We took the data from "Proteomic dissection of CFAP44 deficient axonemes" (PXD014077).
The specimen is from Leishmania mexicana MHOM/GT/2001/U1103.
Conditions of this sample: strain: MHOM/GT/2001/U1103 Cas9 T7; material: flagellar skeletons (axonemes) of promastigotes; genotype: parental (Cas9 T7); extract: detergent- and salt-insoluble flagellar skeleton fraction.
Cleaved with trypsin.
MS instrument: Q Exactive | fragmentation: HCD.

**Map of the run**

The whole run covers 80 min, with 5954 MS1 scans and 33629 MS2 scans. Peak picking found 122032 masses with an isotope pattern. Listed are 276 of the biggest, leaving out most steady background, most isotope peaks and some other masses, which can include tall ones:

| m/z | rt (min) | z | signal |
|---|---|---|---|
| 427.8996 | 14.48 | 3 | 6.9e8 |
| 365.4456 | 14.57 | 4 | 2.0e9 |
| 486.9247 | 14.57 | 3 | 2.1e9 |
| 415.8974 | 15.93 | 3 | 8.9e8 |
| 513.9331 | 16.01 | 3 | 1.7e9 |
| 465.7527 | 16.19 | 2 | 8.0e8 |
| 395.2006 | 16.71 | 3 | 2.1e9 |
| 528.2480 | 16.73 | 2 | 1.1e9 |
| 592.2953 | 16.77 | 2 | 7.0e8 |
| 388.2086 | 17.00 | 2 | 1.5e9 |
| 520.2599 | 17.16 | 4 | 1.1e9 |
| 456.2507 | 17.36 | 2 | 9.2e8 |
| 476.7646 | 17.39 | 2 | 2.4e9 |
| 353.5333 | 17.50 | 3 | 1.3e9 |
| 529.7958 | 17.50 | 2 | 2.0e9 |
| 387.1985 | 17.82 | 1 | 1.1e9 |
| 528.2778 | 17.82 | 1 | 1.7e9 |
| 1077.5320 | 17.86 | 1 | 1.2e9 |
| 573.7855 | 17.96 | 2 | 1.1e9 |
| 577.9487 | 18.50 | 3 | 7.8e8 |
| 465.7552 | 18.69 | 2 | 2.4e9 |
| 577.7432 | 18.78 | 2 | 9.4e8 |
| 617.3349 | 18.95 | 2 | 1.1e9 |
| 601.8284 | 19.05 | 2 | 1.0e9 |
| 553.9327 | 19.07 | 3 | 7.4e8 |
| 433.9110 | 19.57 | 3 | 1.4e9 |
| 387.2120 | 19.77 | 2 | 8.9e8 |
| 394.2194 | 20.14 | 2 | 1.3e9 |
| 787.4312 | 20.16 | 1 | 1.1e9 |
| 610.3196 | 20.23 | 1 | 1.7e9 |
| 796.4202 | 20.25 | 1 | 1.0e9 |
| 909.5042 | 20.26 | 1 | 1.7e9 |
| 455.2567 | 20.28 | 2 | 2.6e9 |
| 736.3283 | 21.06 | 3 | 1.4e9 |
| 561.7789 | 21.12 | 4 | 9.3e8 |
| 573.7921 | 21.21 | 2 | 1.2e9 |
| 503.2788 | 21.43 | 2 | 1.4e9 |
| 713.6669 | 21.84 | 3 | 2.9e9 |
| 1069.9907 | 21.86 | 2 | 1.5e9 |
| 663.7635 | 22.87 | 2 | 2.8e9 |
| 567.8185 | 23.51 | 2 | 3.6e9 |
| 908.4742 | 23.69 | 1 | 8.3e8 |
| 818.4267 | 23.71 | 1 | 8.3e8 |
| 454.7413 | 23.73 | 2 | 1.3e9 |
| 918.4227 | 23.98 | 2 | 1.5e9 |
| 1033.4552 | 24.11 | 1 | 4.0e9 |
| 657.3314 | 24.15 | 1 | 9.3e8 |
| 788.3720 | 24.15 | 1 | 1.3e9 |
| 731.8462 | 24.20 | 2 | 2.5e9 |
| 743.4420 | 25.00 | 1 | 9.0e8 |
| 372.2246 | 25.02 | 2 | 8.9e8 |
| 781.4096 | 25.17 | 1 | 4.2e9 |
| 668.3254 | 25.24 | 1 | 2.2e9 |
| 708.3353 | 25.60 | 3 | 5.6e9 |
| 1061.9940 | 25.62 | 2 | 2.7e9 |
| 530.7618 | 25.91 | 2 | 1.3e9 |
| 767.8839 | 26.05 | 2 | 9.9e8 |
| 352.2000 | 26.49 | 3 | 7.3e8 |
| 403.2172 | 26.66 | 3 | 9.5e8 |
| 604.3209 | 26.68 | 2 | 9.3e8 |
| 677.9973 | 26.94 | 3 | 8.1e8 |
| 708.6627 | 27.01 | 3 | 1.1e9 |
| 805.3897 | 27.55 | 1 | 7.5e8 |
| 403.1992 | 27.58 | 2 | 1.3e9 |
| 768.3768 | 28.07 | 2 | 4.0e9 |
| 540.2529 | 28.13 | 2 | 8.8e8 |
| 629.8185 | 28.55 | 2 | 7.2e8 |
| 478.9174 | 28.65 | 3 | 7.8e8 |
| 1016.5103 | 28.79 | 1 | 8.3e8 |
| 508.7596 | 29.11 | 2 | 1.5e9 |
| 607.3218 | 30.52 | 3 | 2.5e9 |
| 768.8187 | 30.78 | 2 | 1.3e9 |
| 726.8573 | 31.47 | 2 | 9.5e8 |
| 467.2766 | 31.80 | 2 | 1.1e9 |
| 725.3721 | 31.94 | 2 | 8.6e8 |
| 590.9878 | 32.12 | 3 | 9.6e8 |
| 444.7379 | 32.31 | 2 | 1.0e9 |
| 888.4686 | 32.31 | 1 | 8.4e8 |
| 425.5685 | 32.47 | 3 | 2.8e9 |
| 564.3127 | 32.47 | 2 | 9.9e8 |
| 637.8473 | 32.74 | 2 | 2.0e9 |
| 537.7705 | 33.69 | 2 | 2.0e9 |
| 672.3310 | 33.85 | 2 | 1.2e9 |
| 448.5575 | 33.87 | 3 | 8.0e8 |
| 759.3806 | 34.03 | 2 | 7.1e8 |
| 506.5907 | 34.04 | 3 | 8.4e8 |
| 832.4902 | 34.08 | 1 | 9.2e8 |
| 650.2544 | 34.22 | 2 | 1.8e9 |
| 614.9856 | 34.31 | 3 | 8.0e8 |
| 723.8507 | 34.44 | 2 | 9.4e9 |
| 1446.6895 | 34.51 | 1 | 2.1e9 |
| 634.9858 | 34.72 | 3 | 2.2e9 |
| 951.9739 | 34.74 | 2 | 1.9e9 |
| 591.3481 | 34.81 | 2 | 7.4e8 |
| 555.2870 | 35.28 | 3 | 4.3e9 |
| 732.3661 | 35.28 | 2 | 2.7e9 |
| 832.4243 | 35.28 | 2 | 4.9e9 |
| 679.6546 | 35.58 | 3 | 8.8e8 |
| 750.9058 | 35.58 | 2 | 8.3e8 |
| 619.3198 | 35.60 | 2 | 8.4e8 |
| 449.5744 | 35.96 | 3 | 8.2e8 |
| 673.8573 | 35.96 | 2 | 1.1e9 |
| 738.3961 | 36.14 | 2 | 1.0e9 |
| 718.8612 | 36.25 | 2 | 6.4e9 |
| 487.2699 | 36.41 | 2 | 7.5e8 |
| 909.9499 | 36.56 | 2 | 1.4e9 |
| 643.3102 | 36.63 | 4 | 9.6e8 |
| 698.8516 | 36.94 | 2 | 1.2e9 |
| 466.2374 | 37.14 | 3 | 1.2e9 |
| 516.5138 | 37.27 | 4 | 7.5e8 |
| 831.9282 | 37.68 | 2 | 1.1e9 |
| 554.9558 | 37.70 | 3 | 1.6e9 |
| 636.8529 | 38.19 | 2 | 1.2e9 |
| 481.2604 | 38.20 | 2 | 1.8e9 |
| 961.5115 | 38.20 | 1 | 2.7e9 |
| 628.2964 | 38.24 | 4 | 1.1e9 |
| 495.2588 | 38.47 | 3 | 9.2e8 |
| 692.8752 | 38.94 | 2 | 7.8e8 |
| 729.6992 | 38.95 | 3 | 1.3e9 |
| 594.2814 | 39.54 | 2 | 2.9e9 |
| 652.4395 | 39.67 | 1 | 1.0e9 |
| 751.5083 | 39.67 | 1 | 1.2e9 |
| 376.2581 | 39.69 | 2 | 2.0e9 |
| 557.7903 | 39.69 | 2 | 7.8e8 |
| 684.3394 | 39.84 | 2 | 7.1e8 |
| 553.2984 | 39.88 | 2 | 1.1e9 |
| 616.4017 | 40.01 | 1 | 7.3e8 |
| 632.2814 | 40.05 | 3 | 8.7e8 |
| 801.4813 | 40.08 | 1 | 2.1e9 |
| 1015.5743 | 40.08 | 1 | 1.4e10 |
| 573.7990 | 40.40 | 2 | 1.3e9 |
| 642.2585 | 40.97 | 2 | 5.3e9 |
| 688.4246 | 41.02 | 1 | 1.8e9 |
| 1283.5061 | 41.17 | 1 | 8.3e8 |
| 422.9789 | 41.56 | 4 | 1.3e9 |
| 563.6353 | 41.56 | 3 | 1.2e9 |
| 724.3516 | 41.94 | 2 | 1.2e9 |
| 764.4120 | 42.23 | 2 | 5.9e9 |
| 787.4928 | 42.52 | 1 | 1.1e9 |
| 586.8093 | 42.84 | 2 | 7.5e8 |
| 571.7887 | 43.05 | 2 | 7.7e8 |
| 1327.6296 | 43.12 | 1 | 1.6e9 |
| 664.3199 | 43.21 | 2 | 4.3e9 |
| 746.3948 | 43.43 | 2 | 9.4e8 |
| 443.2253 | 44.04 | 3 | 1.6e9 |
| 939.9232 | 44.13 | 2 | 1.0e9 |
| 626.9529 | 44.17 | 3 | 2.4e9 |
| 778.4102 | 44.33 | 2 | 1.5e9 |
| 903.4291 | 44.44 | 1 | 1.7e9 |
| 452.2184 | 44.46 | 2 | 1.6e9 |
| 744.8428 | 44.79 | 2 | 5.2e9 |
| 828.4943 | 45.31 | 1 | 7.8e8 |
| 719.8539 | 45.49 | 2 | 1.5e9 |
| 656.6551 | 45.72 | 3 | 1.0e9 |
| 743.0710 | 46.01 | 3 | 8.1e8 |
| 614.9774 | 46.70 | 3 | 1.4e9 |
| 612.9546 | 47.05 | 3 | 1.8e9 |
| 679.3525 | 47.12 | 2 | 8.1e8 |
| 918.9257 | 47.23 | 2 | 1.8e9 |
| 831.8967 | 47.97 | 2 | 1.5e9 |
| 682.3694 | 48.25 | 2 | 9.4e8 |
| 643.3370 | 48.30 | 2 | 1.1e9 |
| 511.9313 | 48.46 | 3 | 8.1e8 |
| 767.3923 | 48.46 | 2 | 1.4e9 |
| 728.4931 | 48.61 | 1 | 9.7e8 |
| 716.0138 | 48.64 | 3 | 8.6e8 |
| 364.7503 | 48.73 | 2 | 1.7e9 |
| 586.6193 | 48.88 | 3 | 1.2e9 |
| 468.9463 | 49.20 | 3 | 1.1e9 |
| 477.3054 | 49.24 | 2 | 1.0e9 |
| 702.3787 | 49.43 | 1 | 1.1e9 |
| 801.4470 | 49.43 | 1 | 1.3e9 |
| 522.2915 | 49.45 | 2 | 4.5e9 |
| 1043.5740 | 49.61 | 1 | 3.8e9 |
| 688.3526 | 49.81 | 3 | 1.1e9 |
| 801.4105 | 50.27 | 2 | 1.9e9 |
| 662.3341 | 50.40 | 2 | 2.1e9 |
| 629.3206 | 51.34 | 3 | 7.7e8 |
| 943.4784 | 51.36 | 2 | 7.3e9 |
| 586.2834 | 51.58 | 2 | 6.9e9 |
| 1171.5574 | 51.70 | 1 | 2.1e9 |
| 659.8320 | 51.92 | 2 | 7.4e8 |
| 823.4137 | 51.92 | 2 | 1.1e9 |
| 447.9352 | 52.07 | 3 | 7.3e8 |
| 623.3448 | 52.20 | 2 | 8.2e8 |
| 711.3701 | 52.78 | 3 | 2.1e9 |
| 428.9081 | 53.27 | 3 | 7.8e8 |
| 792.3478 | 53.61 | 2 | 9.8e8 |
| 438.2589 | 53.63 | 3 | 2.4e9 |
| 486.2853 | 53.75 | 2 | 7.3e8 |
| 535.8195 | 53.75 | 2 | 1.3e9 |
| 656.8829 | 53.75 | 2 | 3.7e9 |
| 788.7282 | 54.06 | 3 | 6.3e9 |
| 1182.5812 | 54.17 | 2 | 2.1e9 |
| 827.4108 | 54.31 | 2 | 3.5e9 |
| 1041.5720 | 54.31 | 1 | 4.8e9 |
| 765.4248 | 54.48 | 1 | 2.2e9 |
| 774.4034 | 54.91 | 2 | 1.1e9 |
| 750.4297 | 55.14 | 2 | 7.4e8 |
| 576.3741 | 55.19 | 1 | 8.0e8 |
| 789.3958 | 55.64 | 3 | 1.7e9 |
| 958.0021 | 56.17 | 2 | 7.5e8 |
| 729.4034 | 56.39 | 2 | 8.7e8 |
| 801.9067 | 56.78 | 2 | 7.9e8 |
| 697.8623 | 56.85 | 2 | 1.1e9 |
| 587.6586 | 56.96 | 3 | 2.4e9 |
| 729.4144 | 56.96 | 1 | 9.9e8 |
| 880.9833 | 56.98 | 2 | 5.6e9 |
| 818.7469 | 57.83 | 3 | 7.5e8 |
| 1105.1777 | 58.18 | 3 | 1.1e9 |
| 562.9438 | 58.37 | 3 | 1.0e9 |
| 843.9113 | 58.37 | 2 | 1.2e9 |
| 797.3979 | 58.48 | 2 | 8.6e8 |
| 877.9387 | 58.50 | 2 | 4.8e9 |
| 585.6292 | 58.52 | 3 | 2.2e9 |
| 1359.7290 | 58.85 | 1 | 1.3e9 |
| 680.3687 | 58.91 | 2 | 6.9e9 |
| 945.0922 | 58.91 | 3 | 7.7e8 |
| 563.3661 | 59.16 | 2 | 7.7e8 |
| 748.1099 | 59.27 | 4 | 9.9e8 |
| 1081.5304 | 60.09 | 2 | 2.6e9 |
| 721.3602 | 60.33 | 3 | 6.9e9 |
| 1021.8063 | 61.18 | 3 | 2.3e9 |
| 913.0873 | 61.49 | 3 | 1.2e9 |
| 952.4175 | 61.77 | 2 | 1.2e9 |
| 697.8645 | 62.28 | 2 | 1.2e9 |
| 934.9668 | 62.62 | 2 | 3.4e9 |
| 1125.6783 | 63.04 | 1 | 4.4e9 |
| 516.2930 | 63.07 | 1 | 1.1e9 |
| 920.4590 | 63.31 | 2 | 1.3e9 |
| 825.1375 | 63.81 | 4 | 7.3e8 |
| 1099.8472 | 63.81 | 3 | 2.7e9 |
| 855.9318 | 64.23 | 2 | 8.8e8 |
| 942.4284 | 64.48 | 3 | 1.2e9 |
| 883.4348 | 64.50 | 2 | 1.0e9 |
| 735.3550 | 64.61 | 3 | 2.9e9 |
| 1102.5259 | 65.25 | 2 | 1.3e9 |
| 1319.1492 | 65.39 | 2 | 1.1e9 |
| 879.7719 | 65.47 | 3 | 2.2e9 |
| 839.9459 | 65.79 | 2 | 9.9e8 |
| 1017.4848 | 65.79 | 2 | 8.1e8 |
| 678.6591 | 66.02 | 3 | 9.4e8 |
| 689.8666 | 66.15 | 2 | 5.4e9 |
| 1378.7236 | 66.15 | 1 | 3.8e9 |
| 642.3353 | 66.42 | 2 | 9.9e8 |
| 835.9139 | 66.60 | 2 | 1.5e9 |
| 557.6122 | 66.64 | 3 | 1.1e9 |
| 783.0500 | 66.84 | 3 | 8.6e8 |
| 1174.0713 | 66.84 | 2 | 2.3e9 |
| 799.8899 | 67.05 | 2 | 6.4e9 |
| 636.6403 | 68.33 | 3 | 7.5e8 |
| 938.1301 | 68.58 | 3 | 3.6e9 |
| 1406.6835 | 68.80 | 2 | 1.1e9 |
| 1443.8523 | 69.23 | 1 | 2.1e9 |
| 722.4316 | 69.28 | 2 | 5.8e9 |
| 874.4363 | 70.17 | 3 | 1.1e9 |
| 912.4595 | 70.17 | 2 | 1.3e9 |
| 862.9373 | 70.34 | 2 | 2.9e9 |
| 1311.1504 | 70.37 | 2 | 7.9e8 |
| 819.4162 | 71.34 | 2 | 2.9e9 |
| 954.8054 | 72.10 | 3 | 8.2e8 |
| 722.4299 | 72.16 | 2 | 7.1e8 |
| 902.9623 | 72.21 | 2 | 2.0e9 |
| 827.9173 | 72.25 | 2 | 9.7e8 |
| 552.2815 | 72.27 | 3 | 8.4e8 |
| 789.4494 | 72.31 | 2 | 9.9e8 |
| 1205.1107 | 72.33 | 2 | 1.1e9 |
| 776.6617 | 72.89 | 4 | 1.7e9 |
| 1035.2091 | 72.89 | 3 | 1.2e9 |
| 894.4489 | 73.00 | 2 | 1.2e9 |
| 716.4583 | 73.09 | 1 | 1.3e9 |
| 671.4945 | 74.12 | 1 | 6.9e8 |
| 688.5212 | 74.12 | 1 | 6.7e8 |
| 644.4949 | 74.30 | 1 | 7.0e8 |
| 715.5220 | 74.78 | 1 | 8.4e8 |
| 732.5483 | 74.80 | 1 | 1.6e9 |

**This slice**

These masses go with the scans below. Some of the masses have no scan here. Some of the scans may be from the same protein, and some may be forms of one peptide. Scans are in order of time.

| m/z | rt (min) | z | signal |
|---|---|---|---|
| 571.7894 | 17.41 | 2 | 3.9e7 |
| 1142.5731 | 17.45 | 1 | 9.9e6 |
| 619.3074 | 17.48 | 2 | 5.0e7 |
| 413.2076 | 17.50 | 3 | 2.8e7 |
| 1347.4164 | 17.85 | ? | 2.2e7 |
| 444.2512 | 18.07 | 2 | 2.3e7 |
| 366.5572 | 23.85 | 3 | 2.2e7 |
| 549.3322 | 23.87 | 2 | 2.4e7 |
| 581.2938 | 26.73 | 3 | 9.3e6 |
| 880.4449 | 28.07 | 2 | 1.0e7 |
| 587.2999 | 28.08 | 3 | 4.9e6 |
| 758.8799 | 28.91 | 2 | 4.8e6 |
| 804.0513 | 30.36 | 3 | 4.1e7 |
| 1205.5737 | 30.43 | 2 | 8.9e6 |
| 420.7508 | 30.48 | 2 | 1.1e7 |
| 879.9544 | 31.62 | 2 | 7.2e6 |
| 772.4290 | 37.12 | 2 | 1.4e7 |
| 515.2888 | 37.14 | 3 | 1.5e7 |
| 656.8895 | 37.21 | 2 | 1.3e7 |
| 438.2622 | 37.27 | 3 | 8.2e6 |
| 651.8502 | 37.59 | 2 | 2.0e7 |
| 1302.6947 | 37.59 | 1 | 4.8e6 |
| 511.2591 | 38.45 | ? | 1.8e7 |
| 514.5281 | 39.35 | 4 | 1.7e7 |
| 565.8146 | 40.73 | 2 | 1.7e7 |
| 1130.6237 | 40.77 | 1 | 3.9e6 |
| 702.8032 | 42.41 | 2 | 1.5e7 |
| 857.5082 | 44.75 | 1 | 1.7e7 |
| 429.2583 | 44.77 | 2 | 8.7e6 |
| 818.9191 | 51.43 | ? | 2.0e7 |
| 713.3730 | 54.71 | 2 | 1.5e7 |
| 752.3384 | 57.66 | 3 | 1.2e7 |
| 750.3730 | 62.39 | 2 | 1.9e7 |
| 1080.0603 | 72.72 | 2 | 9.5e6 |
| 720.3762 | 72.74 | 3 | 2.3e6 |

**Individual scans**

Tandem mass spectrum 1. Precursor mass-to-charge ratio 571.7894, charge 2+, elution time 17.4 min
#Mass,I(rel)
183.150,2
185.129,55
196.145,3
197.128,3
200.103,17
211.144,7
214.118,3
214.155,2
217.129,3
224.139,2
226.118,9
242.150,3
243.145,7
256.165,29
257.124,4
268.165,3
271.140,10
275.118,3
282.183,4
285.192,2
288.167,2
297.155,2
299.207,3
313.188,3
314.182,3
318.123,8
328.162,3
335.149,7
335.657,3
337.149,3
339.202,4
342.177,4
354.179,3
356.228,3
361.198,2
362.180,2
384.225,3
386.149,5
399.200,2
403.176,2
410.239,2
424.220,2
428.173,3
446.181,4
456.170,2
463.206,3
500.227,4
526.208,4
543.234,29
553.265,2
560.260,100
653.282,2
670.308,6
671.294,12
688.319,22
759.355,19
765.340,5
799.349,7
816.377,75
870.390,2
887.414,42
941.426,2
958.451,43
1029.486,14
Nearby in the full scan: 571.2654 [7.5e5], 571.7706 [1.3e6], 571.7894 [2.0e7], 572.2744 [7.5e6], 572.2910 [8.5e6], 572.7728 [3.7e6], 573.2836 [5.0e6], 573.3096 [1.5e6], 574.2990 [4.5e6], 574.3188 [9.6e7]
Peaks accounted for: b2 185.129, AQ internal 200.103, AAA internal 214.118, QP internal 226.118, b3 256.165, GAQ internal 257.124, AAAG internal 271.140, AQP internal 297.155, y2-NH3 318.123, AGAQ internal 328.162, y2 335.149, QPQ internal 354.179, a5 356.228, b5 384.225, PQC(cam) internal 386.149, y3-NH3 446.181, y3 463.206, y4-NH3 543.234, y4 560.260, y5-NH3 671.294, y5 688.319, y6 759.355, y7-NH3 799.349, y7 816.377, y8-NH3 870.390, y8 887.414, y9-NH3 941.426, y9 958.451, y10 1029.486
Putative peptide: LAAAGAQPQC(cam)R, 0.99

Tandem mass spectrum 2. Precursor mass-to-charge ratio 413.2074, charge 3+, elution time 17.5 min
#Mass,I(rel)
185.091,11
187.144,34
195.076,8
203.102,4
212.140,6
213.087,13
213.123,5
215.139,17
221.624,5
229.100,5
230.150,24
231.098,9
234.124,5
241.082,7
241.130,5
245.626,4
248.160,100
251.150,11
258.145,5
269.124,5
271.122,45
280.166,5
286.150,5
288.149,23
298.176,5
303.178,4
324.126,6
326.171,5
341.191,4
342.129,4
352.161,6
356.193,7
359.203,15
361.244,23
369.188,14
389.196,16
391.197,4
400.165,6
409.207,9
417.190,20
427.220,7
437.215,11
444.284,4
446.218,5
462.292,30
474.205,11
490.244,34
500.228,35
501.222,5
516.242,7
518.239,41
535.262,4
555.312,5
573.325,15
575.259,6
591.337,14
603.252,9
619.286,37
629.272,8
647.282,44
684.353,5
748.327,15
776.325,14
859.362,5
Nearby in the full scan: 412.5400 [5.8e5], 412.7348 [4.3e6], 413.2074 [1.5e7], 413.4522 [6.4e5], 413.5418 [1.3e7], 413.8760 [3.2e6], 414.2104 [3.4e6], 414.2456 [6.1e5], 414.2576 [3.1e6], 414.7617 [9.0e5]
Peaks accounted for: TI-CO internal 187.144, ET-CO internal 203.102, ET-H2O internal 213.087, TI internal 215.139, y2-H2O 230.150, ET internal 231.098, y2 248.160, b2-NH3 271.122, RE internal 286.150, b2 288.149, y3 361.244, a3 389.196, b3-NH3 400.165, b3 417.190, y4-H2O 444.284, y4 462.292, a4 490.244, b4-H2O 500.228, RETE internal 516.242, b4 518.239, y5-H2O 573.325, y5 591.337, a5 619.286, b5-H2O 629.272, b5 647.282, a6 748.327, b6 776.325, b7-H2O 859.362
Putative peptide: MRETEETITK, 0.99

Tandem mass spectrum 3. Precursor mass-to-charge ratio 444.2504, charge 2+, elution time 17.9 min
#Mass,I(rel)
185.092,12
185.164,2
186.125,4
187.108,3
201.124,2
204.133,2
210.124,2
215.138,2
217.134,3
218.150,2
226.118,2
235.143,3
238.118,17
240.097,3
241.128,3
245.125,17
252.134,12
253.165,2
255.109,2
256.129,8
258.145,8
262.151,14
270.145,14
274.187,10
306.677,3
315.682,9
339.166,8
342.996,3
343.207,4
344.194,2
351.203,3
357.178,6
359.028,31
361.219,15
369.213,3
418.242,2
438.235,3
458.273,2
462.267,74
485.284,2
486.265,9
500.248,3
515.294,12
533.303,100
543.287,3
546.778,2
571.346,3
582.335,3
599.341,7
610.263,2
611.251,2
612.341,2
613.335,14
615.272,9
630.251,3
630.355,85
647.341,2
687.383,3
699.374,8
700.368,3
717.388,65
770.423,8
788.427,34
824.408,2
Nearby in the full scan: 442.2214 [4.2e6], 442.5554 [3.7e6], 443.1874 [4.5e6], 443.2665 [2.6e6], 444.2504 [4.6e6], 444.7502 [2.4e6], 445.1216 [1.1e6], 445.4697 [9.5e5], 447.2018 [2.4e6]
Peaks accounted for: SP internal 185.092, VS internal 187.108, TV internal 201.124, ASP-H2O internal 238.118, y2-NH3 245.125, PAT-H2O internal 252.134, ASP internal 256.129, b3 258.145, y2 262.151, PAT internal 270.145, y6-H2O²⁺ 306.677, y6²⁺ 315.682, y3-H2O 343.207, y3-NH3 344.194, SPAT internal 357.178, y3 361.219, PATV internal 369.213, y4 462.267, y5-H2O 515.294, y5 533.303, y6-H2O 612.341, y6-NH3 613.335, y6 630.355, y7-H2O 699.374, y7-NH3 700.368, y7 717.388, y8 788.427
Putative peptide: VASPATVSR, 0.99

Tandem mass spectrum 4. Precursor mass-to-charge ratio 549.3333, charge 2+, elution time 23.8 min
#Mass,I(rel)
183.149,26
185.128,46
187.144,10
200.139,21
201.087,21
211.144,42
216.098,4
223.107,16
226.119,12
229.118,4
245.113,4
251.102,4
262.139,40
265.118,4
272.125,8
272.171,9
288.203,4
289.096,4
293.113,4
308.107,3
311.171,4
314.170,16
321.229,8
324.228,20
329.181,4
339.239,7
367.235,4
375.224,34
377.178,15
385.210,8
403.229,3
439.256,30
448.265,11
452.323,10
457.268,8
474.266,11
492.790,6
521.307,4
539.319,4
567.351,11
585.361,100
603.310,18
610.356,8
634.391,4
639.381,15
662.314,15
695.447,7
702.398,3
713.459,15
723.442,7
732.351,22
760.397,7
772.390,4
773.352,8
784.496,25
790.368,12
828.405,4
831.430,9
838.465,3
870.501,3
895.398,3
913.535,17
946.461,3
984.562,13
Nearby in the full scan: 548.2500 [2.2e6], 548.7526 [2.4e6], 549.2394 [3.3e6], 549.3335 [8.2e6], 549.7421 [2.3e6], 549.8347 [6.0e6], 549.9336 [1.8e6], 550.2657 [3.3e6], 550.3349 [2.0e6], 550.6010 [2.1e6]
Peaks accounted for: PI-CO internal 183.149, b2 185.128, AK internal 200.139, AE internal 201.087, PI internal 211.144, ID internal 229.118, y2-NH3 245.113, y2 262.139, AEA internal 272.125, EAK-H2O internal 311.171, b3 314.170, PII internal 324.228, EAK internal 329.181, KPI internal 339.239, y3 375.224, b4 385.210, PIID internal 439.256, y8-H2O²⁺ 448.265, KPII internal 452.323, y8²⁺ 457.268, y9²⁺ 492.790, y5-H2O 567.351, y5 585.361, b6 610.356, y6-H2O 695.447, y6 713.459, b7 723.442, y7 784.496, y8 913.535, y9 984.562
Putative peptide: LAEAKPIIDK, 0.99

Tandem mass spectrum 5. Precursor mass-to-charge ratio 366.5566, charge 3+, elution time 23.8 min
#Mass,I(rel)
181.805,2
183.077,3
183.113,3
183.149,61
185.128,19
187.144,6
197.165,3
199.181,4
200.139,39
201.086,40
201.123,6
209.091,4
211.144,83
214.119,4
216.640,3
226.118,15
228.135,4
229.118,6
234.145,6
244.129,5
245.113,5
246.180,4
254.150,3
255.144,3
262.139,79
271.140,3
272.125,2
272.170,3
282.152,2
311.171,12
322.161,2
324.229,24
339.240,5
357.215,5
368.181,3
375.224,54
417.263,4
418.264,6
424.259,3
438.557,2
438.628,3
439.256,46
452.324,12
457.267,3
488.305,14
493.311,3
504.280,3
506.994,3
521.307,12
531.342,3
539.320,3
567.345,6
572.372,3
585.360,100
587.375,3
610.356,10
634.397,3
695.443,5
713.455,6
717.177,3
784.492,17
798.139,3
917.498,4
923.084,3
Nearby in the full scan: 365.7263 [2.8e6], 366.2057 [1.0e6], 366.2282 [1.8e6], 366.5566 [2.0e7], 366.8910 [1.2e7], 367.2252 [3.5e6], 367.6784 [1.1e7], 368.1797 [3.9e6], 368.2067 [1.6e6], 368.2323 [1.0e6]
Same neutral mass as scan 4, at another charge and at about the same time. Shared peaks include that scan's b2, b6, y2, y3, y5, y6, y7 and y8²⁺.
Peaks accounted for: AE-H2O internal 183.077, PI-CO internal 183.149, b2 185.128, AK internal 200.139, AE internal 201.086, ID-CO internal 201.123, PI internal 211.144, ID internal 229.118, y2-H2O 244.129, y2-NH3 245.113, y2 262.139, AEA internal 272.125, PII internal 324.229, KPI internal 339.240, y3-H2O 357.215, y3 375.224, PIID internal 439.256, KPII internal 452.324, y8²⁺ 457.267, y4 488.305, y5-H2O 567.345, y5 585.360, b6 610.356, y6-H2O 695.443, y6 713.455, y7 784.492
Putative peptide: LAEAKPIIDK, 0.99

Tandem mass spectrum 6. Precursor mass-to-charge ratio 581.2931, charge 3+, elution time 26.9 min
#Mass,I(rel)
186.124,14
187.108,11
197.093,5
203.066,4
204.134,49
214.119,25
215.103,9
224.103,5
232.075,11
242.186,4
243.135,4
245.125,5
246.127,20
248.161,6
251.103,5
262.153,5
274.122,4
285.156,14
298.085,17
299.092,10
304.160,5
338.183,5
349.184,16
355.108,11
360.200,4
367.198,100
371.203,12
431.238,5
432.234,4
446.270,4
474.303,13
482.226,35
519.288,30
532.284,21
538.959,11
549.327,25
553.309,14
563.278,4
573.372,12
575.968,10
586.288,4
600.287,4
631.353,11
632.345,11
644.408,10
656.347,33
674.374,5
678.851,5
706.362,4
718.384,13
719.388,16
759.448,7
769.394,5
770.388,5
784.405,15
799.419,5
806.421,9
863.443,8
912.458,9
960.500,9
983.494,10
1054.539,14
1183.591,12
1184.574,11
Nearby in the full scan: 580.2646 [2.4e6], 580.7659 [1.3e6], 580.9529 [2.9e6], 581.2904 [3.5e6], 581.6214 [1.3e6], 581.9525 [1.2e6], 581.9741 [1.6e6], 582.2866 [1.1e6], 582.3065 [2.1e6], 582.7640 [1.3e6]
Peaks accounted for: a2 186.124, b2-NH3 197.093, b2 214.119, y2-NH3 245.125, y2 262.153, b3 285.156, y3 349.184, y5 519.288, y6 656.347, y7 784.405, y8 912.458, y9 983.494, y10 1054.539, y11 1183.591
Putative peptide: VNAC(cam)IEAAQQHGISSR as its M+1 isotope, 0.90

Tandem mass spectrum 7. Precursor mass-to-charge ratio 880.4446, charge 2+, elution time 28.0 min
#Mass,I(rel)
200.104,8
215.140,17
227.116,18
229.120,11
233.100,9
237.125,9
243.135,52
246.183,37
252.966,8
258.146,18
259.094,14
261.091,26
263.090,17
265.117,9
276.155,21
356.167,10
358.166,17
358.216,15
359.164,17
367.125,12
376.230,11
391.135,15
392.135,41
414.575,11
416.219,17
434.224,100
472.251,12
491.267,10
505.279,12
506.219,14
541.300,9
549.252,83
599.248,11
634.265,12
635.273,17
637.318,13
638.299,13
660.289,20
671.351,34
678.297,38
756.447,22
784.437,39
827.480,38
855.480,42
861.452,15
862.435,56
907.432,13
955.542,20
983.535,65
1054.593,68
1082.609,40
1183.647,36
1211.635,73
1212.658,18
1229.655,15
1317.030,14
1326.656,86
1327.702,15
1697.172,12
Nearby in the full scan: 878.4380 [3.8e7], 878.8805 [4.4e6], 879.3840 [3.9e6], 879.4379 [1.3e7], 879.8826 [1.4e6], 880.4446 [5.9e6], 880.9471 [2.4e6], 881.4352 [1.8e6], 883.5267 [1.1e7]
Peaks accounted for: AQ internal 200.104, b2-NH3 227.116, VE internal 229.120, y2-H2O 258.146, y2 276.155, y4-H2O 416.219, y4 434.224, b4 472.251, y5 549.252, y6-H2O 660.289, b6 671.351, y6 678.297, b7 784.437, a8 827.480, b8 855.480, b9 983.535, b10 1082.609, a11 1183.647, b11 1211.635, b12 1326.656
Putative peptide: SRVEAQLAQVEN(deam)GTEK, 0.99

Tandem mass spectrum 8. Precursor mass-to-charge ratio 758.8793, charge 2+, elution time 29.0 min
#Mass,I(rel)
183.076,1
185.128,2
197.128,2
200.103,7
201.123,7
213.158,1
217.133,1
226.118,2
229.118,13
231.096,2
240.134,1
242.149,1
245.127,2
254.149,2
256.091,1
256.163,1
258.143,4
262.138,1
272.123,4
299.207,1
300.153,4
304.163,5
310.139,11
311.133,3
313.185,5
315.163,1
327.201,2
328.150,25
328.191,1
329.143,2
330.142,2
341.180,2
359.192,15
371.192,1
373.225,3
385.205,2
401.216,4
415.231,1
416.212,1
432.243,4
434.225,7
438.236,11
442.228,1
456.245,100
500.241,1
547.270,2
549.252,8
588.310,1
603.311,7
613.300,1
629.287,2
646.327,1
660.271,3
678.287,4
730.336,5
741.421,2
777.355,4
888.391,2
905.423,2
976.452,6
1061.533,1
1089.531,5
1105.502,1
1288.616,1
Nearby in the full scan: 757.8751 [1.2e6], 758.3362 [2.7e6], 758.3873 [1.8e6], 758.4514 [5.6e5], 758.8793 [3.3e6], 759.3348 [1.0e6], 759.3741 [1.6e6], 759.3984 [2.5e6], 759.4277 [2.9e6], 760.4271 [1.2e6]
Against scan 7, this peptide measures about 243.13 Da lighter. Recurring here: that scan's y4, y5 and y6. Shifted by that mass: scan 7's b4 to 229.118 (b2 here).
Peaks accounted for: a2 201.123, b2 229.118, y2-H2O 258.143, b3 300.153, EAQ-H2O internal 311.133, AQL internal 313.185, EAQ internal 329.143, y3-H2O 359.192, y4-H2O 416.212, y4 434.225, EAQL internal 442.228, y5 549.252, y6-H2O 660.271, y6 678.287, y7 777.355, y8-NH3 888.391, y8 905.423, y9 976.452, y10 1089.531, y12 1288.616
Putative peptide: VEAQLAQVEN(deam)GTEK, 0.99

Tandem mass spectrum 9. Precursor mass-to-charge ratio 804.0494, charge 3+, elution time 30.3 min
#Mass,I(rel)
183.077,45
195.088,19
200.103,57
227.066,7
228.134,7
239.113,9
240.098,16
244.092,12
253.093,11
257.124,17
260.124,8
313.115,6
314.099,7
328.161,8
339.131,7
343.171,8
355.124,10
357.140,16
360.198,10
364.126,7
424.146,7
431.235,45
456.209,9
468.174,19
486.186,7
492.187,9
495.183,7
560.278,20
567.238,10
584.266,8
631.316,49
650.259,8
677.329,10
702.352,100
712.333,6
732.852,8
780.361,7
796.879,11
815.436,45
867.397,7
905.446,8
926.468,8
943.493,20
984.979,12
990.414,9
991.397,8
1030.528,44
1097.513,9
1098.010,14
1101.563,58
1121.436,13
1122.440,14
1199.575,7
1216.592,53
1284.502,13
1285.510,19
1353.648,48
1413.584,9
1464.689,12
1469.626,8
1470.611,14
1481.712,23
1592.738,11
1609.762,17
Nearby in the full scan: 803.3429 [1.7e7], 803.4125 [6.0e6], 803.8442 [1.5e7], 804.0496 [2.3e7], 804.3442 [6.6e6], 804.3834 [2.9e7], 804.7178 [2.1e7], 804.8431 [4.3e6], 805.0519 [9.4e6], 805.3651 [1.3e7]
Peaks accounted for: b2-NH3 183.077, b2 200.103, VQ internal 228.134, QD internal 244.092, HD internal 253.093, QQ internal 257.124, SAT internal 260.124, b3 328.161, y3-NH3 343.171, y3 360.198, y4 431.235, y5 560.278, y6 631.316, y13²⁺ 677.329, y7 702.352, y15-NH3²⁺ 796.879, y8 815.436, y17²⁺ 905.446, y9-NH3 926.468, y9 943.493, y10 1030.528, y21-NH3²⁺ 1097.513, y21-NH3²⁺ isotope 1098.010, y11 1101.563, y12 1216.592, y13 1353.648, y14-NH3 1464.689, y14 1481.712, y15-NH3 1592.738, y15 1609.762
Putative peptide: AQQDSATVQQHDASQIAAEANAR, 0.99

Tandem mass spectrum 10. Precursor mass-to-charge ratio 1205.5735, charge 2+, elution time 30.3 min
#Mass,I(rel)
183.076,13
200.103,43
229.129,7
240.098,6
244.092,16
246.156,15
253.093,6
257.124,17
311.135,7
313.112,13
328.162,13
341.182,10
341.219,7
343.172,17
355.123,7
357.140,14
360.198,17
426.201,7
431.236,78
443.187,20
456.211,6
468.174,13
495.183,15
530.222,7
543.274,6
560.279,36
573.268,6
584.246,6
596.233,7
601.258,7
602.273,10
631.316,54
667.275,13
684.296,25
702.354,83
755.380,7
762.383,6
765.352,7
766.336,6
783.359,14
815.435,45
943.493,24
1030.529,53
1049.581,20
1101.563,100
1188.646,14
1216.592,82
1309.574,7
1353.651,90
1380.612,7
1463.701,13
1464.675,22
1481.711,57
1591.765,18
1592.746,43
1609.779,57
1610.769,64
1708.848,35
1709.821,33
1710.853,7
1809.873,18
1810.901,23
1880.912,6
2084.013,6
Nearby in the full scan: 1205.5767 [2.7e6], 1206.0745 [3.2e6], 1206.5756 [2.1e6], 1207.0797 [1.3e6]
Same neutral mass as scan 9, at another charge and at about the same time. The peaks in common include that scan's y8, y9, y10, y11, y12, y13, y14 and y15.
Peaks accounted for: b2-NH3 183.076, b2 200.103, y2-NH3 229.129, QD internal 244.092, y2 246.156, HD internal 253.093, QQ internal 257.124, b3-NH3 311.135, b3 328.162, y3-NH3 343.172, y3 360.198, y4 431.236, b4 443.187, b5 530.222, y5 560.279, b6 601.258, y6 631.316, b7-H2O 684.296, y7 702.354, b8-H2O 783.359, y8 815.435, y9 943.493, y10 1030.529, y11 1101.563, y12 1216.592, b12 1309.574, y13 1353.651, b13 1380.612, y14-H2O 1463.701, y14-NH3 1464.675, y14 1481.711, y15-H2O 1591.765, y15-NH3 1592.746, y15 1609.779, y15 isotope 1610.769, y16 1708.848, y17 1809.873, y18 1880.912
Putative peptide: AQQDSATVQQHDASQIAAEANAR, 0.99

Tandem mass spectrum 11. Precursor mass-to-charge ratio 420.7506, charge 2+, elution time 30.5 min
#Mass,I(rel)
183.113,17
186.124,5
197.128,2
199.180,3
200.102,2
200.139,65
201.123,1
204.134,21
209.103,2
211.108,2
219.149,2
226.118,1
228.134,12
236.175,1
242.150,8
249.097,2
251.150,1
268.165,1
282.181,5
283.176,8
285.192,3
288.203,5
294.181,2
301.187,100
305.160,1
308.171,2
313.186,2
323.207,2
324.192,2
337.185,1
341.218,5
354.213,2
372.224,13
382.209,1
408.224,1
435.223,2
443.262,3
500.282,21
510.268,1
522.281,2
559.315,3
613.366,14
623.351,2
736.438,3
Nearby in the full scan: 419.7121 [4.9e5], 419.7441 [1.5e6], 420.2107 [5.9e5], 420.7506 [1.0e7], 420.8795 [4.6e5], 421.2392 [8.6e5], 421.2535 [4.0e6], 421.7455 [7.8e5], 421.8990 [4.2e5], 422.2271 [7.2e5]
Peaks accounted for: y2-H2O 186.124, GAA internal 200.102, a2 200.139, y2 204.134, b2-NH3 211.108, APG internal 226.118, b2 228.134, LGA internal 242.150, y3-H2O 283.176, y3 301.187, LGAA internal 313.186, b3-H2O 323.207, b3-NH3 324.192, b3 341.218, y4-H2O 354.213, y4 372.224, y5 443.262, y6 500.282, y7 613.366
Putative peptide: NLLGAAPGK, 0.99

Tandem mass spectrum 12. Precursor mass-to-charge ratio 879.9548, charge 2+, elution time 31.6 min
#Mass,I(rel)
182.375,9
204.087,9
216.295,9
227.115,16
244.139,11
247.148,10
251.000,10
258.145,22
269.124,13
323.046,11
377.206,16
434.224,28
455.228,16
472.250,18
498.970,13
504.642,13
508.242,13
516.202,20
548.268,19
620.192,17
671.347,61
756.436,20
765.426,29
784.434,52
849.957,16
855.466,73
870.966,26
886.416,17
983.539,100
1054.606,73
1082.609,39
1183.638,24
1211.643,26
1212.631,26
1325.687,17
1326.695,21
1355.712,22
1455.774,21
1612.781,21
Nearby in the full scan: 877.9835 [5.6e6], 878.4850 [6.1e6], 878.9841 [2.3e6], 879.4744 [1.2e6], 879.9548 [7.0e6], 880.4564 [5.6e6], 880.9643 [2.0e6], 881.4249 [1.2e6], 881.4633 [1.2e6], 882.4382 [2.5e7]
Relative to scan 7, the neutral mass is about 0.98 Da lighter. Recurring here: scan 7's b4, b6, b7, b8, b9, b10, b11 and y4. Shifted by that mass: that scan's b12 to 1325.687, y5 to 548.268.
Peaks accounted for: b2-NH3 227.115, b2 244.139, y2-H2O 258.145, y3 377.206, y4 434.224, b4-NH3 455.228, b4 472.250, y5 548.268, b6 671.347, a7 756.436, b7 784.434, b8 855.466, y8-H2O 886.416, b9 983.539, a10 1054.606, b10 1082.609, a11 1183.638, b11 1211.643, b12 1325.687, b12 isotope 1326.695, b15 1612.781
Putative peptide: SRVEAQLAQVENGTEK, 0.99

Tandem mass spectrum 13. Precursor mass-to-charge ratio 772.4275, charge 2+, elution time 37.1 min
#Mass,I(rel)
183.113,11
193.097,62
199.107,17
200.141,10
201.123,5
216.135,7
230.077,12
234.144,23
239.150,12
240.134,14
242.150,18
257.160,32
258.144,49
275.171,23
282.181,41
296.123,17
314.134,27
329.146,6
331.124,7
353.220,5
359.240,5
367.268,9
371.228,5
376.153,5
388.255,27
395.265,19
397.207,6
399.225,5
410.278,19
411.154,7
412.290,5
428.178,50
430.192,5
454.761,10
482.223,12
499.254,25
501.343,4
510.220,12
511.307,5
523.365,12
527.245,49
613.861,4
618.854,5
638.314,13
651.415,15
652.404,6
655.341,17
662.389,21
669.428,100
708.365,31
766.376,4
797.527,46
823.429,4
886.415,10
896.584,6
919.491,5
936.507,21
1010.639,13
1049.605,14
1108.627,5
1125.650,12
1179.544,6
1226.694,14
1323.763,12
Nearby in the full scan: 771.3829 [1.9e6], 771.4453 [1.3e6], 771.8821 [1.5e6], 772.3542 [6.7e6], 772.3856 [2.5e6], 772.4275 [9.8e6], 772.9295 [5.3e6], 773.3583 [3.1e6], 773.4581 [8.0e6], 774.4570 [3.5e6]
Peaks accounted for: a2 193.097, y2-H2O 257.160, y2-NH3 258.144, y2 275.171, PAI internal 282.181, PTD-H2O internal 296.123, PTD internal 314.134, DNV internal 329.146, TDN internal 331.124, y3-NH3 371.228, y3 388.255, PAIL internal 395.265, KPAI internal 410.278, PTDN internal 428.178, TDNV internal 430.192, y4 501.343, PTDNV internal 527.245, y11²⁺ 613.861, y6-NH3 652.404, PTDNVK internal 655.341, y12²⁺ 662.389, y6 669.428, y7 797.527, y8 896.584, y9 1010.639, y10-NH3 1108.627, y10 1125.650, y11 1226.694, y12 1323.763
Putative peptide: GYPTDNVKPAILQK, 0.99

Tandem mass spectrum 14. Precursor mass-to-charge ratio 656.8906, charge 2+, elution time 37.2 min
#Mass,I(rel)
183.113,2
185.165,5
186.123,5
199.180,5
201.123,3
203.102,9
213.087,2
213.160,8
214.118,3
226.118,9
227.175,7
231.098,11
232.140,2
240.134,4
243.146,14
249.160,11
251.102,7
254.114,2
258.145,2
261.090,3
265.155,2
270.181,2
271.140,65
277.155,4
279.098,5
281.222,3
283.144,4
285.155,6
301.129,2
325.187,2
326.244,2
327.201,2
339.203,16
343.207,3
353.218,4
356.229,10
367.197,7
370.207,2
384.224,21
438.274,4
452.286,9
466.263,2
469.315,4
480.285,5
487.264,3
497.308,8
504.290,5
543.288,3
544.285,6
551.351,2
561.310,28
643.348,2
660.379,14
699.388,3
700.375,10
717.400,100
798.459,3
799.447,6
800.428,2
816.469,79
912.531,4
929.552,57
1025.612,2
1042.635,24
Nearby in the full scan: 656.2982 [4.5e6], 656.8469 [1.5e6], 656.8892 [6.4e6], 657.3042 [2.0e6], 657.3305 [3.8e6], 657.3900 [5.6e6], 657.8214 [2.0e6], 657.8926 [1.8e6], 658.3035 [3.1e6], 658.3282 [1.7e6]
Peaks accounted for: VL-CO internal 185.165, GK internal 186.123, LL-CO internal 199.180, VL internal 213.160, NV internal 214.118, LL internal 227.175, a3 243.146, b3-NH3 254.114, LVG internal 270.181, b3 271.140, VLL internal 326.244, NVL internal 327.201, y3-NH3 343.207, a4 356.229, b4-NH3 367.197, b4 384.224, a5 469.315, b5-NH3 480.285, y5-NH3 487.264, b5 497.308, y5 504.290, y6-NH3 544.285, y6 561.310, y7-NH3 643.348, y7 660.379, y8-H2O 699.388, y8-NH3 700.375, y8 717.400, y9-H2O 798.459, y9-NH3 799.447, y9 816.469, y10-NH3 912.531, y10 929.552, y11-NH3 1025.612, y11 1042.635
Putative peptide: GNVLLVGVGGSGKR, 0.99

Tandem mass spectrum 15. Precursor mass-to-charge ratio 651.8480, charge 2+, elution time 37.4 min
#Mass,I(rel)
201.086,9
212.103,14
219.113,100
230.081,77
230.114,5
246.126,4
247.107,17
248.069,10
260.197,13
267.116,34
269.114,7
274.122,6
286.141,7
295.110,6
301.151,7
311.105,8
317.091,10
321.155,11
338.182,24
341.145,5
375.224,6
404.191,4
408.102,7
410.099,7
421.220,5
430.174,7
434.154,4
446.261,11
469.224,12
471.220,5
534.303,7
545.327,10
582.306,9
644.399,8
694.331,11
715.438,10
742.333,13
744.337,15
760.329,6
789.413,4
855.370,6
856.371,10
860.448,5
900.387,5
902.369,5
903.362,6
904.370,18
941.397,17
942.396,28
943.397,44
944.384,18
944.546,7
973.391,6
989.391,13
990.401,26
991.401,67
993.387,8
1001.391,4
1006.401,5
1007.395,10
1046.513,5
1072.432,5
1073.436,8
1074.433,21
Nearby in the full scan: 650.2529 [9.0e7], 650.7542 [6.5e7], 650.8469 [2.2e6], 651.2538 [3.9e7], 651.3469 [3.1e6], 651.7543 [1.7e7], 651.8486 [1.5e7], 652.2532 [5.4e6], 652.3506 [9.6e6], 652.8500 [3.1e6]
Peaks accounted for: b3-H2O 212.103, b3 230.114, y2 260.197, b4-H2O 341.145, y3 375.224, y4 446.261, y5 545.327, y6 644.399, y7 715.438, y9 944.546
Putative peptide: ASAETQAVVADLK, 0.90

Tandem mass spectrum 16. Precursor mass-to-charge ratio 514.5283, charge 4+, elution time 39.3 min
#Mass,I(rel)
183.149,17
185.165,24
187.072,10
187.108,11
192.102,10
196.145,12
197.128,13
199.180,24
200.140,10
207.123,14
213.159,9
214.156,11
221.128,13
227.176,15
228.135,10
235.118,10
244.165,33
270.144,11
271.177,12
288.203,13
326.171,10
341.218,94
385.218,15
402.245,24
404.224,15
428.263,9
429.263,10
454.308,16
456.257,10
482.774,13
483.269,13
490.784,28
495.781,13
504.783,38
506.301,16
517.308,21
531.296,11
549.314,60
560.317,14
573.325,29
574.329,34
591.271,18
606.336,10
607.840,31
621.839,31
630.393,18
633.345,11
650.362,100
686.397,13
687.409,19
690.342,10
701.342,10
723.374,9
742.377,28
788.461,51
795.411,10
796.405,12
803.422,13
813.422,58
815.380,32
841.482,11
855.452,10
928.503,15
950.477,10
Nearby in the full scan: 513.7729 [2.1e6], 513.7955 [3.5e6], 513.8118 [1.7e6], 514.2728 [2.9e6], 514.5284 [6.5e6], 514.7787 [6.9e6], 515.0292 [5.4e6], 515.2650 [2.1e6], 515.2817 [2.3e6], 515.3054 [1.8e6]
Peaks accounted for: b2 187.072, y2-NH3 271.177, y2 288.203, y3-NH3 385.218, y3 402.245, a4 428.263, b4 456.257, b9-H2O²⁺ 495.781, b9²⁺ 504.783, y4 549.314, b11²⁺ 621.839, y5 650.362, y6-H2O 795.411, y6-NH3 796.405, y6 813.422, y7 950.477
Putative peptide: DALRPRPTTPHYTFNLR, 0.99

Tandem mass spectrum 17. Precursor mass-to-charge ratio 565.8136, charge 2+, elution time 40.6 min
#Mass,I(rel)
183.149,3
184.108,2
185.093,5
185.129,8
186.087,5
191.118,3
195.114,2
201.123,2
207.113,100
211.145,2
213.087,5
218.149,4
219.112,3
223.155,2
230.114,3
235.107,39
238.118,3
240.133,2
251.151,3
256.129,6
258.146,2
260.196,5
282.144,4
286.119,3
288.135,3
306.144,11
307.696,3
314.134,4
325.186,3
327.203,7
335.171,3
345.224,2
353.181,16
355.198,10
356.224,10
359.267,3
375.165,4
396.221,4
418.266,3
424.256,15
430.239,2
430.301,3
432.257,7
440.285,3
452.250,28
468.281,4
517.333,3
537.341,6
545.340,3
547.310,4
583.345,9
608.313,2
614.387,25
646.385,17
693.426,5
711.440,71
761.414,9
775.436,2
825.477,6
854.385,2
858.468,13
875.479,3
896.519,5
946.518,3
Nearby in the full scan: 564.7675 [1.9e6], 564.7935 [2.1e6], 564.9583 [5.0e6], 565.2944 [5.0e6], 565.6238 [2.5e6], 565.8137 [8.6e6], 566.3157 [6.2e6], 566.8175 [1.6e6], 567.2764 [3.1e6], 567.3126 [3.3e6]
Peaks accounted for: PS internal 185.093, AN internal 186.087, FA-CO internal 191.118, PP internal 195.114, a2 207.113, FA internal 219.112, b2 235.107, PSA-H2O internal 238.118, SAV-H2O internal 240.133, PSA internal 256.129, SAV internal 258.146, y2 260.196, PPS internal 282.144, b3-H2O 288.135, b3 306.144, y6²⁺ 307.696, PPSA internal 353.181, PSAV internal 355.198, y7²⁺ 356.224, y3 359.267, y4 430.301, PPSAV internal 452.250, PSAVL internal 468.281, y5 517.333, y6 614.387, y7-H2O 693.426, y7 711.440, y8 825.477, y9 896.519
Putative peptide: SFANPPSAVLK, 0.99

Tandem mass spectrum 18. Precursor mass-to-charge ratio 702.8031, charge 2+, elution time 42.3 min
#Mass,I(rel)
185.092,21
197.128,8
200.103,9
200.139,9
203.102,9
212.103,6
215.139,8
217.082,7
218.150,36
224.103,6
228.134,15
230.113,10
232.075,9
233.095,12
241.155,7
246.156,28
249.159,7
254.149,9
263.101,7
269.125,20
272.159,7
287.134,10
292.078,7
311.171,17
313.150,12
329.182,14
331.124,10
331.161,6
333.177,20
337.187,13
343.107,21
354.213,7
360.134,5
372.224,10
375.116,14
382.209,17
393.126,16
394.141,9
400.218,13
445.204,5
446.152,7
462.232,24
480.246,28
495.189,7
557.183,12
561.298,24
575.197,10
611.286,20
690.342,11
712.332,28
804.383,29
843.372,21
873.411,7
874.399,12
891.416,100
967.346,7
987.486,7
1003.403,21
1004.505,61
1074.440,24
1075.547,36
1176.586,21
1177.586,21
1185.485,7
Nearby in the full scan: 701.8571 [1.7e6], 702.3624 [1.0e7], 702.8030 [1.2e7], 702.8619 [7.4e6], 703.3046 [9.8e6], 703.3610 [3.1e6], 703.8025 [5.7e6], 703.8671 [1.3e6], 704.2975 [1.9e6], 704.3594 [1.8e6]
Peaks accounted for: b2-H2O 185.092, y2-H2O 200.139, b2 203.102, y2 218.150, b3-H2O 313.150, b3 331.161, y3 333.177, QAC(cam) internal 360.134, C(cam)MT-H2O internal 375.116, C(cam)MT internal 393.126, MFD internal 394.141, y4-H2O 462.232, y4 480.246, TMFD internal 495.189, y5 611.286, y6 712.332, y7 843.372, y8 1003.403, y9 1074.440
Putative peptide: TTQAC(cam)MTMFDAK, 0.99
Another precursor seems to contribute: GGITALSNEVSEAR (2+), giving b3 228.134, y2 246.156, b4 329.182, b5 400.218, y5 561.298, y6 690.342, y7 804.383, y8 891.416, y9 1004.505, y11 1176.586

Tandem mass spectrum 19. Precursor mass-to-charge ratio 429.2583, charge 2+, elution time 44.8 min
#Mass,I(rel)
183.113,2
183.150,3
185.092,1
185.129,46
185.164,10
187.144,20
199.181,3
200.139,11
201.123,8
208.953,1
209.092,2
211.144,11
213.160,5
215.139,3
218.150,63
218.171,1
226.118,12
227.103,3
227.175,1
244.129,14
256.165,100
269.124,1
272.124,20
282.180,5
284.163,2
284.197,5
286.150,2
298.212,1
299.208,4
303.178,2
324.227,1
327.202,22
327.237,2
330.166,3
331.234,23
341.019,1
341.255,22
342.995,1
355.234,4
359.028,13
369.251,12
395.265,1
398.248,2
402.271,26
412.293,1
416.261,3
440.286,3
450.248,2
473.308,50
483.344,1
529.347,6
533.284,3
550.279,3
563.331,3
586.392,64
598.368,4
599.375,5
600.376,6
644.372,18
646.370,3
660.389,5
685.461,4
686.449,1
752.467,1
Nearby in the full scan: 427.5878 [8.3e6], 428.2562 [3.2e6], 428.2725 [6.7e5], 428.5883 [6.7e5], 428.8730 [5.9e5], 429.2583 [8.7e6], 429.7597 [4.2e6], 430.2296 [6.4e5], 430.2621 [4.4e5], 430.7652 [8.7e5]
Peaks accounted for: y2-H2O 200.139, y2-NH3 201.123, y2 218.150, a3 244.129, LAA internal 256.165, b3 272.124, VLA internal 284.197, AAIA internal 327.202, y3 331.234, VLAA internal 355.234, LAAI internal 369.251, y4 402.271, y5 473.308, y6 586.392, y7 685.461
Putative peptide: DGVLAAIAK, 0.98

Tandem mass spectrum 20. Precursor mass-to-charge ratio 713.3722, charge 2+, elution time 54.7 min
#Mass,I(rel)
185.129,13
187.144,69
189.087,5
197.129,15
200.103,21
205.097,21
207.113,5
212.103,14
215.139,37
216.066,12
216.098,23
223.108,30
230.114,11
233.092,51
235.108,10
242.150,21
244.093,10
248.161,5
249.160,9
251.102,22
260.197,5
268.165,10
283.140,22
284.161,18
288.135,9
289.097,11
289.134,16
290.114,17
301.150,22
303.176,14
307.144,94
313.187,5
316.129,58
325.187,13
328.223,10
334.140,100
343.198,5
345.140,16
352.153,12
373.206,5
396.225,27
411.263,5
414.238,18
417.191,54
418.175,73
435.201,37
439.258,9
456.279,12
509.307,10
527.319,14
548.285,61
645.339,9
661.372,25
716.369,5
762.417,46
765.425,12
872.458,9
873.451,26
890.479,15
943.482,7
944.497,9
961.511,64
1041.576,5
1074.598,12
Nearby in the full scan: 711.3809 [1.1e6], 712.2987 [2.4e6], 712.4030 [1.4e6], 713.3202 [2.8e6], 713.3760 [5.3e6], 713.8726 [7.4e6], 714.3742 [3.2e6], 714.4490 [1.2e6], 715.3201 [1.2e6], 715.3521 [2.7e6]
Peaks accounted for: IA internal 185.129, TI-CO internal 187.144, ST internal 189.087, TI-H2O internal 197.129, AQ internal 200.103, QT-H2O internal 212.103, TI internal 215.139, a2 223.108, QT internal 230.114, b2-H2O 233.092, LQ internal 242.150, b2 251.102, AQT-H2O internal 283.140, QC(cam) internal 289.097, y2-H2O 289.134, y2-NH3 290.114, AQT internal 301.150, y2 307.144, IAQ internal 313.187, QTL-H2O internal 325.187, TLL internal 328.223, b3-H2O 334.140, QTL internal 343.198, b3 352.153, STIA internal 373.206, y3-H2O 417.191, y3-NH3 418.175, y3 435.201, QTLL internal 456.279, y4 548.285, y5 661.372, y6 762.417, y7-H2O 872.458, y7-NH3 873.451, y7 890.479, y8 961.511, y9 1074.598
Putative peptide: YSTIAQTLLQC(cam)K, 0.99

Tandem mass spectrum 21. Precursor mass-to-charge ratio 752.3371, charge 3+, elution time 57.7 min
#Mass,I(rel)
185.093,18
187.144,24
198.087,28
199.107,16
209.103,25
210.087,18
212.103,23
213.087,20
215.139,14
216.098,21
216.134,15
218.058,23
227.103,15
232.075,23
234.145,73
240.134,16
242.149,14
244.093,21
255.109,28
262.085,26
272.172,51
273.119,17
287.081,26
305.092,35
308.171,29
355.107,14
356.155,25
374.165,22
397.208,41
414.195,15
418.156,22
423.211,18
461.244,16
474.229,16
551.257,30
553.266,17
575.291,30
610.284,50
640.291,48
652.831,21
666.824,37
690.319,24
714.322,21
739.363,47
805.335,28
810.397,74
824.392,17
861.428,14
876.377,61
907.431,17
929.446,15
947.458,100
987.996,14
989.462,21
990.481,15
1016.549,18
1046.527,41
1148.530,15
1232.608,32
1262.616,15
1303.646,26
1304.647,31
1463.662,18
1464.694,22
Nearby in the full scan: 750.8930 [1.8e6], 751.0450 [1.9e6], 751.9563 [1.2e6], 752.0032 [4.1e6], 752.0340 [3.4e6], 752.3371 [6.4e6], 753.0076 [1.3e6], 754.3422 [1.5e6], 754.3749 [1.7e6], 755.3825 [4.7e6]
Peaks accounted for: y3²⁺ 199.107, y2-H2O 216.134, y2 234.145, b3-H2O 255.109, b3 273.119, C(cam)GS-H2O internal 287.081, C(cam)GS internal 305.092, VHA internal 308.171, b4-H2O 356.155, b4 374.165, y3 397.208, AVNE internal 414.195, C(cam)AW internal 418.156, WVH internal 423.211, y8²⁺ 474.229, y5 640.291, y6 739.363, y7 810.397, y8-H2O 929.446, y8 947.458, y9 1046.527, y10 1232.608, y11 1303.646, y11 isotope 1304.647, y12 1463.662
Putative peptide: GSQTC(cam)GSLC(cam)AWVHAVNEYSK as its M+1 isotope, 0.99

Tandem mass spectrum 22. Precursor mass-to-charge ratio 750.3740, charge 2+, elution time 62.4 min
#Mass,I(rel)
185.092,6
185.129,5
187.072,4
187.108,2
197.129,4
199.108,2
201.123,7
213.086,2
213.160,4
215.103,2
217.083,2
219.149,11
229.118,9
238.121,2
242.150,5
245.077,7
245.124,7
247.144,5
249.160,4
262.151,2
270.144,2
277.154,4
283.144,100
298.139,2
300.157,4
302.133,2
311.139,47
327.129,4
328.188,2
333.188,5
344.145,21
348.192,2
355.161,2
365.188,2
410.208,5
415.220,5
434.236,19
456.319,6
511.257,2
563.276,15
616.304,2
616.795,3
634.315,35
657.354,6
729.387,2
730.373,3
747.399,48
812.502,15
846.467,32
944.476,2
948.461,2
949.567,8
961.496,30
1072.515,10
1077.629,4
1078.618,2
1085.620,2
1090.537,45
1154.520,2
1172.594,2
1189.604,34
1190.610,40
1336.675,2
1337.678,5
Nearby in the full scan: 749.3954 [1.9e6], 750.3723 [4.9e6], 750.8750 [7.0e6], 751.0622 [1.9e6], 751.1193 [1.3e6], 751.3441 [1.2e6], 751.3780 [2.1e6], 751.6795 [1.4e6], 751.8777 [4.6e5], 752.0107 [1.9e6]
Peaks accounted for: LA internal 185.129, DV-CO internal 187.108, VE-CO internal 201.123, VL internal 213.160, DV internal 215.103, ED-CO internal 217.083, FV-CO internal 219.149, VE internal 229.118, ED internal 245.077, y2-NH3 245.124, FV internal 247.144, y2 262.151, a2 283.144, AET internal 302.133, b2 311.139, DVL internal 328.188, y3 333.188, VED internal 344.145, b3 410.208, y8-NH3²⁺ 415.220, y4 434.236, y5 563.276, y6-H2O 616.304, y6 634.315, y7-H2O 729.387, y7-NH3 730.373, y7 747.399, y8 846.467, y9-NH3 944.476, y9 961.496, y10 1090.537, y11 1189.604, y11 isotope 1190.610, y12 1336.675
Putative peptide: YFVEDVLAETASR, 0.99

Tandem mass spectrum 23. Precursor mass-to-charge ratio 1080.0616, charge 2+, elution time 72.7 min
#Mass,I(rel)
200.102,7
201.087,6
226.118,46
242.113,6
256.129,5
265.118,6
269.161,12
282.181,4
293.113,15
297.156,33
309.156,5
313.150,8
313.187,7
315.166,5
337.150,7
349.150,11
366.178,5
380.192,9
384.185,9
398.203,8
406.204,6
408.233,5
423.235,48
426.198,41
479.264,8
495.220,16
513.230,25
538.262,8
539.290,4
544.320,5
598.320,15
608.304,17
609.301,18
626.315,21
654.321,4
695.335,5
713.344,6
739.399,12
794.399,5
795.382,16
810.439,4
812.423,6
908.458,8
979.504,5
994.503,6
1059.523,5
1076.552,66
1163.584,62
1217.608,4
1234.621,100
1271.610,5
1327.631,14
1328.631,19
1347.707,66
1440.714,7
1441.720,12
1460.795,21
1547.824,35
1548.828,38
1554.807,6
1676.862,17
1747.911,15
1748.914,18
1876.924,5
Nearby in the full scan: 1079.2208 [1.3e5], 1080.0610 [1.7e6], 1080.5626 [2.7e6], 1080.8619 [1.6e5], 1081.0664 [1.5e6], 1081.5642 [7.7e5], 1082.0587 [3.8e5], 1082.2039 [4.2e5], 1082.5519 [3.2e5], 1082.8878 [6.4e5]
Peaks accounted for: GAA internal 200.102, AE internal 201.087, PGA internal 226.118, SPG internal 242.113, ASP internal 256.129, PAL internal 282.181, PGAA internal 297.156, SPGA internal 313.150, y3-NH3 406.204, y3 423.235, PGAAE internal 426.198, PGAAES internal 513.230, y4 538.262, y5 609.301, PALWAD internal 654.321, b9-H2O 794.399, y6 795.382, b9 812.423, y7 908.458, y8 979.504, y9-NH3 1059.523, y9 1076.552, y10 1163.584, y11-NH3 1217.608, y11 1234.621, y12 1347.707, y13 1460.795, y14 1547.824, y14 isotope 1548.828, y15 1676.862, y16 1747.911, y16 isotope 1748.914
Putative peptide: VSPGAAESLIASPALWADFTR, 0.99

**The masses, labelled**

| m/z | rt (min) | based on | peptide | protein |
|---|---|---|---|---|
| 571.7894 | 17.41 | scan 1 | LAAAGAQPQC(cam)R | Dynein heavy chain (E9B0B0) |
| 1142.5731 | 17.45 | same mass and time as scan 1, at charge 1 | LAAAGAQPQC(cam)R | Dynein heavy chain (E9B0B0) |
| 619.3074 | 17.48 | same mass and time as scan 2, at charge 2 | MRETEETITK | Dynein heavy chain (E9B0B0) |
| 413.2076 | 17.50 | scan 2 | MRETEETITK | Dynein heavy chain (E9B0B0) |
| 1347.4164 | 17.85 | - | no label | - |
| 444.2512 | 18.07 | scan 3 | VASPATVSR | Dynein heavy chain (E9B0B0) |
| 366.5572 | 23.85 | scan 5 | LAEAKPIIDK | Dynein heavy chain (E9B0B0) |
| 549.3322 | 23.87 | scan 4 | LAEAKPIIDK | Dynein heavy chain (E9B0B0) |
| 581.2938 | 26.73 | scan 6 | VNAC(cam)IEAAQQHGISSR as its M+1 isotope | Dynein heavy chain (E9B0B0) |
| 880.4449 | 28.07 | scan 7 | SRVEAQLAQVEN(deam)GTEK | Dynein heavy chain (E9B0B0) |
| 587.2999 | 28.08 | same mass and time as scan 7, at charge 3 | SRVEAQLAQVEN(deam)GTEK | Dynein heavy chain (E9B0B0) |
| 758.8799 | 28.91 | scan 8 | VEAQLAQVEN(deam)GTEK | Dynein heavy chain (E9B0B0) |
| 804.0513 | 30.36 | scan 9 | AQQDSATVQQHDASQIAAEANAR | Dynein heavy chain (E9B0B0) |
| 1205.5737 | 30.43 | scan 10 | AQQDSATVQQHDASQIAAEANAR | Dynein heavy chain (E9B0B0) |
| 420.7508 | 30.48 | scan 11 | NLLGAAPGK | Dynein heavy chain (E9B0B0) |
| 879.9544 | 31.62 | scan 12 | SRVEAQLAQVENGTEK | Dynein heavy chain (E9B0B0) |
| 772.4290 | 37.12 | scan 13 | GYPTDNVKPAILQK | Dynein heavy chain (E9B0B0) |
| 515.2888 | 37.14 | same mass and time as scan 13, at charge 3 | GYPTDNVKPAILQK | Dynein heavy chain (E9B0B0) |
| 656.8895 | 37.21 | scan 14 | GNVLLVGVGGSGKR | Dynein heavy chain (E9B0B0) |
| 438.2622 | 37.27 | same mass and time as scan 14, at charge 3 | GNVLLVGVGGSGKR | Dynein heavy chain (E9B0B0) |
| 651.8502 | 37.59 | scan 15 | ASAETQAVVADLK | Dynein heavy chain (E9B0B0) |
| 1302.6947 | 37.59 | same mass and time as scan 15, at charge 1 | ASAETQAVVADLK | Dynein heavy chain (E9B0B0) |
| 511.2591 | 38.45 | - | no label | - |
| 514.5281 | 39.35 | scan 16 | DALRPRPTTPHYTFNLR | Dynein heavy chain (E9B0B0) |
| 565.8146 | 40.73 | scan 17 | SFANPPSAVLK | Dynein heavy chain (E9B0B0) |
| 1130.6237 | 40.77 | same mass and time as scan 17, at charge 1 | SFANPPSAVLK | Dynein heavy chain (E9B0B0) |
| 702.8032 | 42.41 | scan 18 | TTQAC(cam)MTMFDAK | Dynein heavy chain (E9B0B0) |
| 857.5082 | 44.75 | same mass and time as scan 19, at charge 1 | DGVLAAIAK | Dynein heavy chain (E9B0B0) |
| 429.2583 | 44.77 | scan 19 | DGVLAAIAK | Dynein heavy chain (E9B0B0) |
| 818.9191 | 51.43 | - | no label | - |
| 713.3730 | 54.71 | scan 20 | YSTIAQTLLQC(cam)K | Dynein heavy chain (E9B0B0) |
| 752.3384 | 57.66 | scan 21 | GSQTC(cam)GSLC(cam)AWVHAVNEYSK as its M+1 isotope | Dynein heavy chain (E9B0B0) |
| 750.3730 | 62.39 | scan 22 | YFVEDVLAETASR | Dynein heavy chain (E9B0B0) |
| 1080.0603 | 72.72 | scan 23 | VSPGAAESLIASPALWADFTR | Dynein heavy chain (E9B0B0) |
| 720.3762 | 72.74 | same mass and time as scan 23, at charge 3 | VSPGAAESLIASPALWADFTR | Dynein heavy chain (E9B0B0) |

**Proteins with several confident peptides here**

- Scans 1, 2, 3, 4, 5, 6, 7, 8, 9, 10, 11, 12, 13, 14, 15, 16, 17, 18, 19, 20, 21, 22 and 23: 20 peptides of Dynein heavy chain (LMXM_28_2880, E9B0B0). These scans cover residues 1843-1851, 1915-1923, 1948-1958, 2123-2134, 2194-2202, 2330-2346, 2393-2426, 2502-2515, 2601-2616, 2743-2768, 2783-2795, 2810-2842, 2860-2882, 2912-2925 and 2944-2963 of its 4230 residues.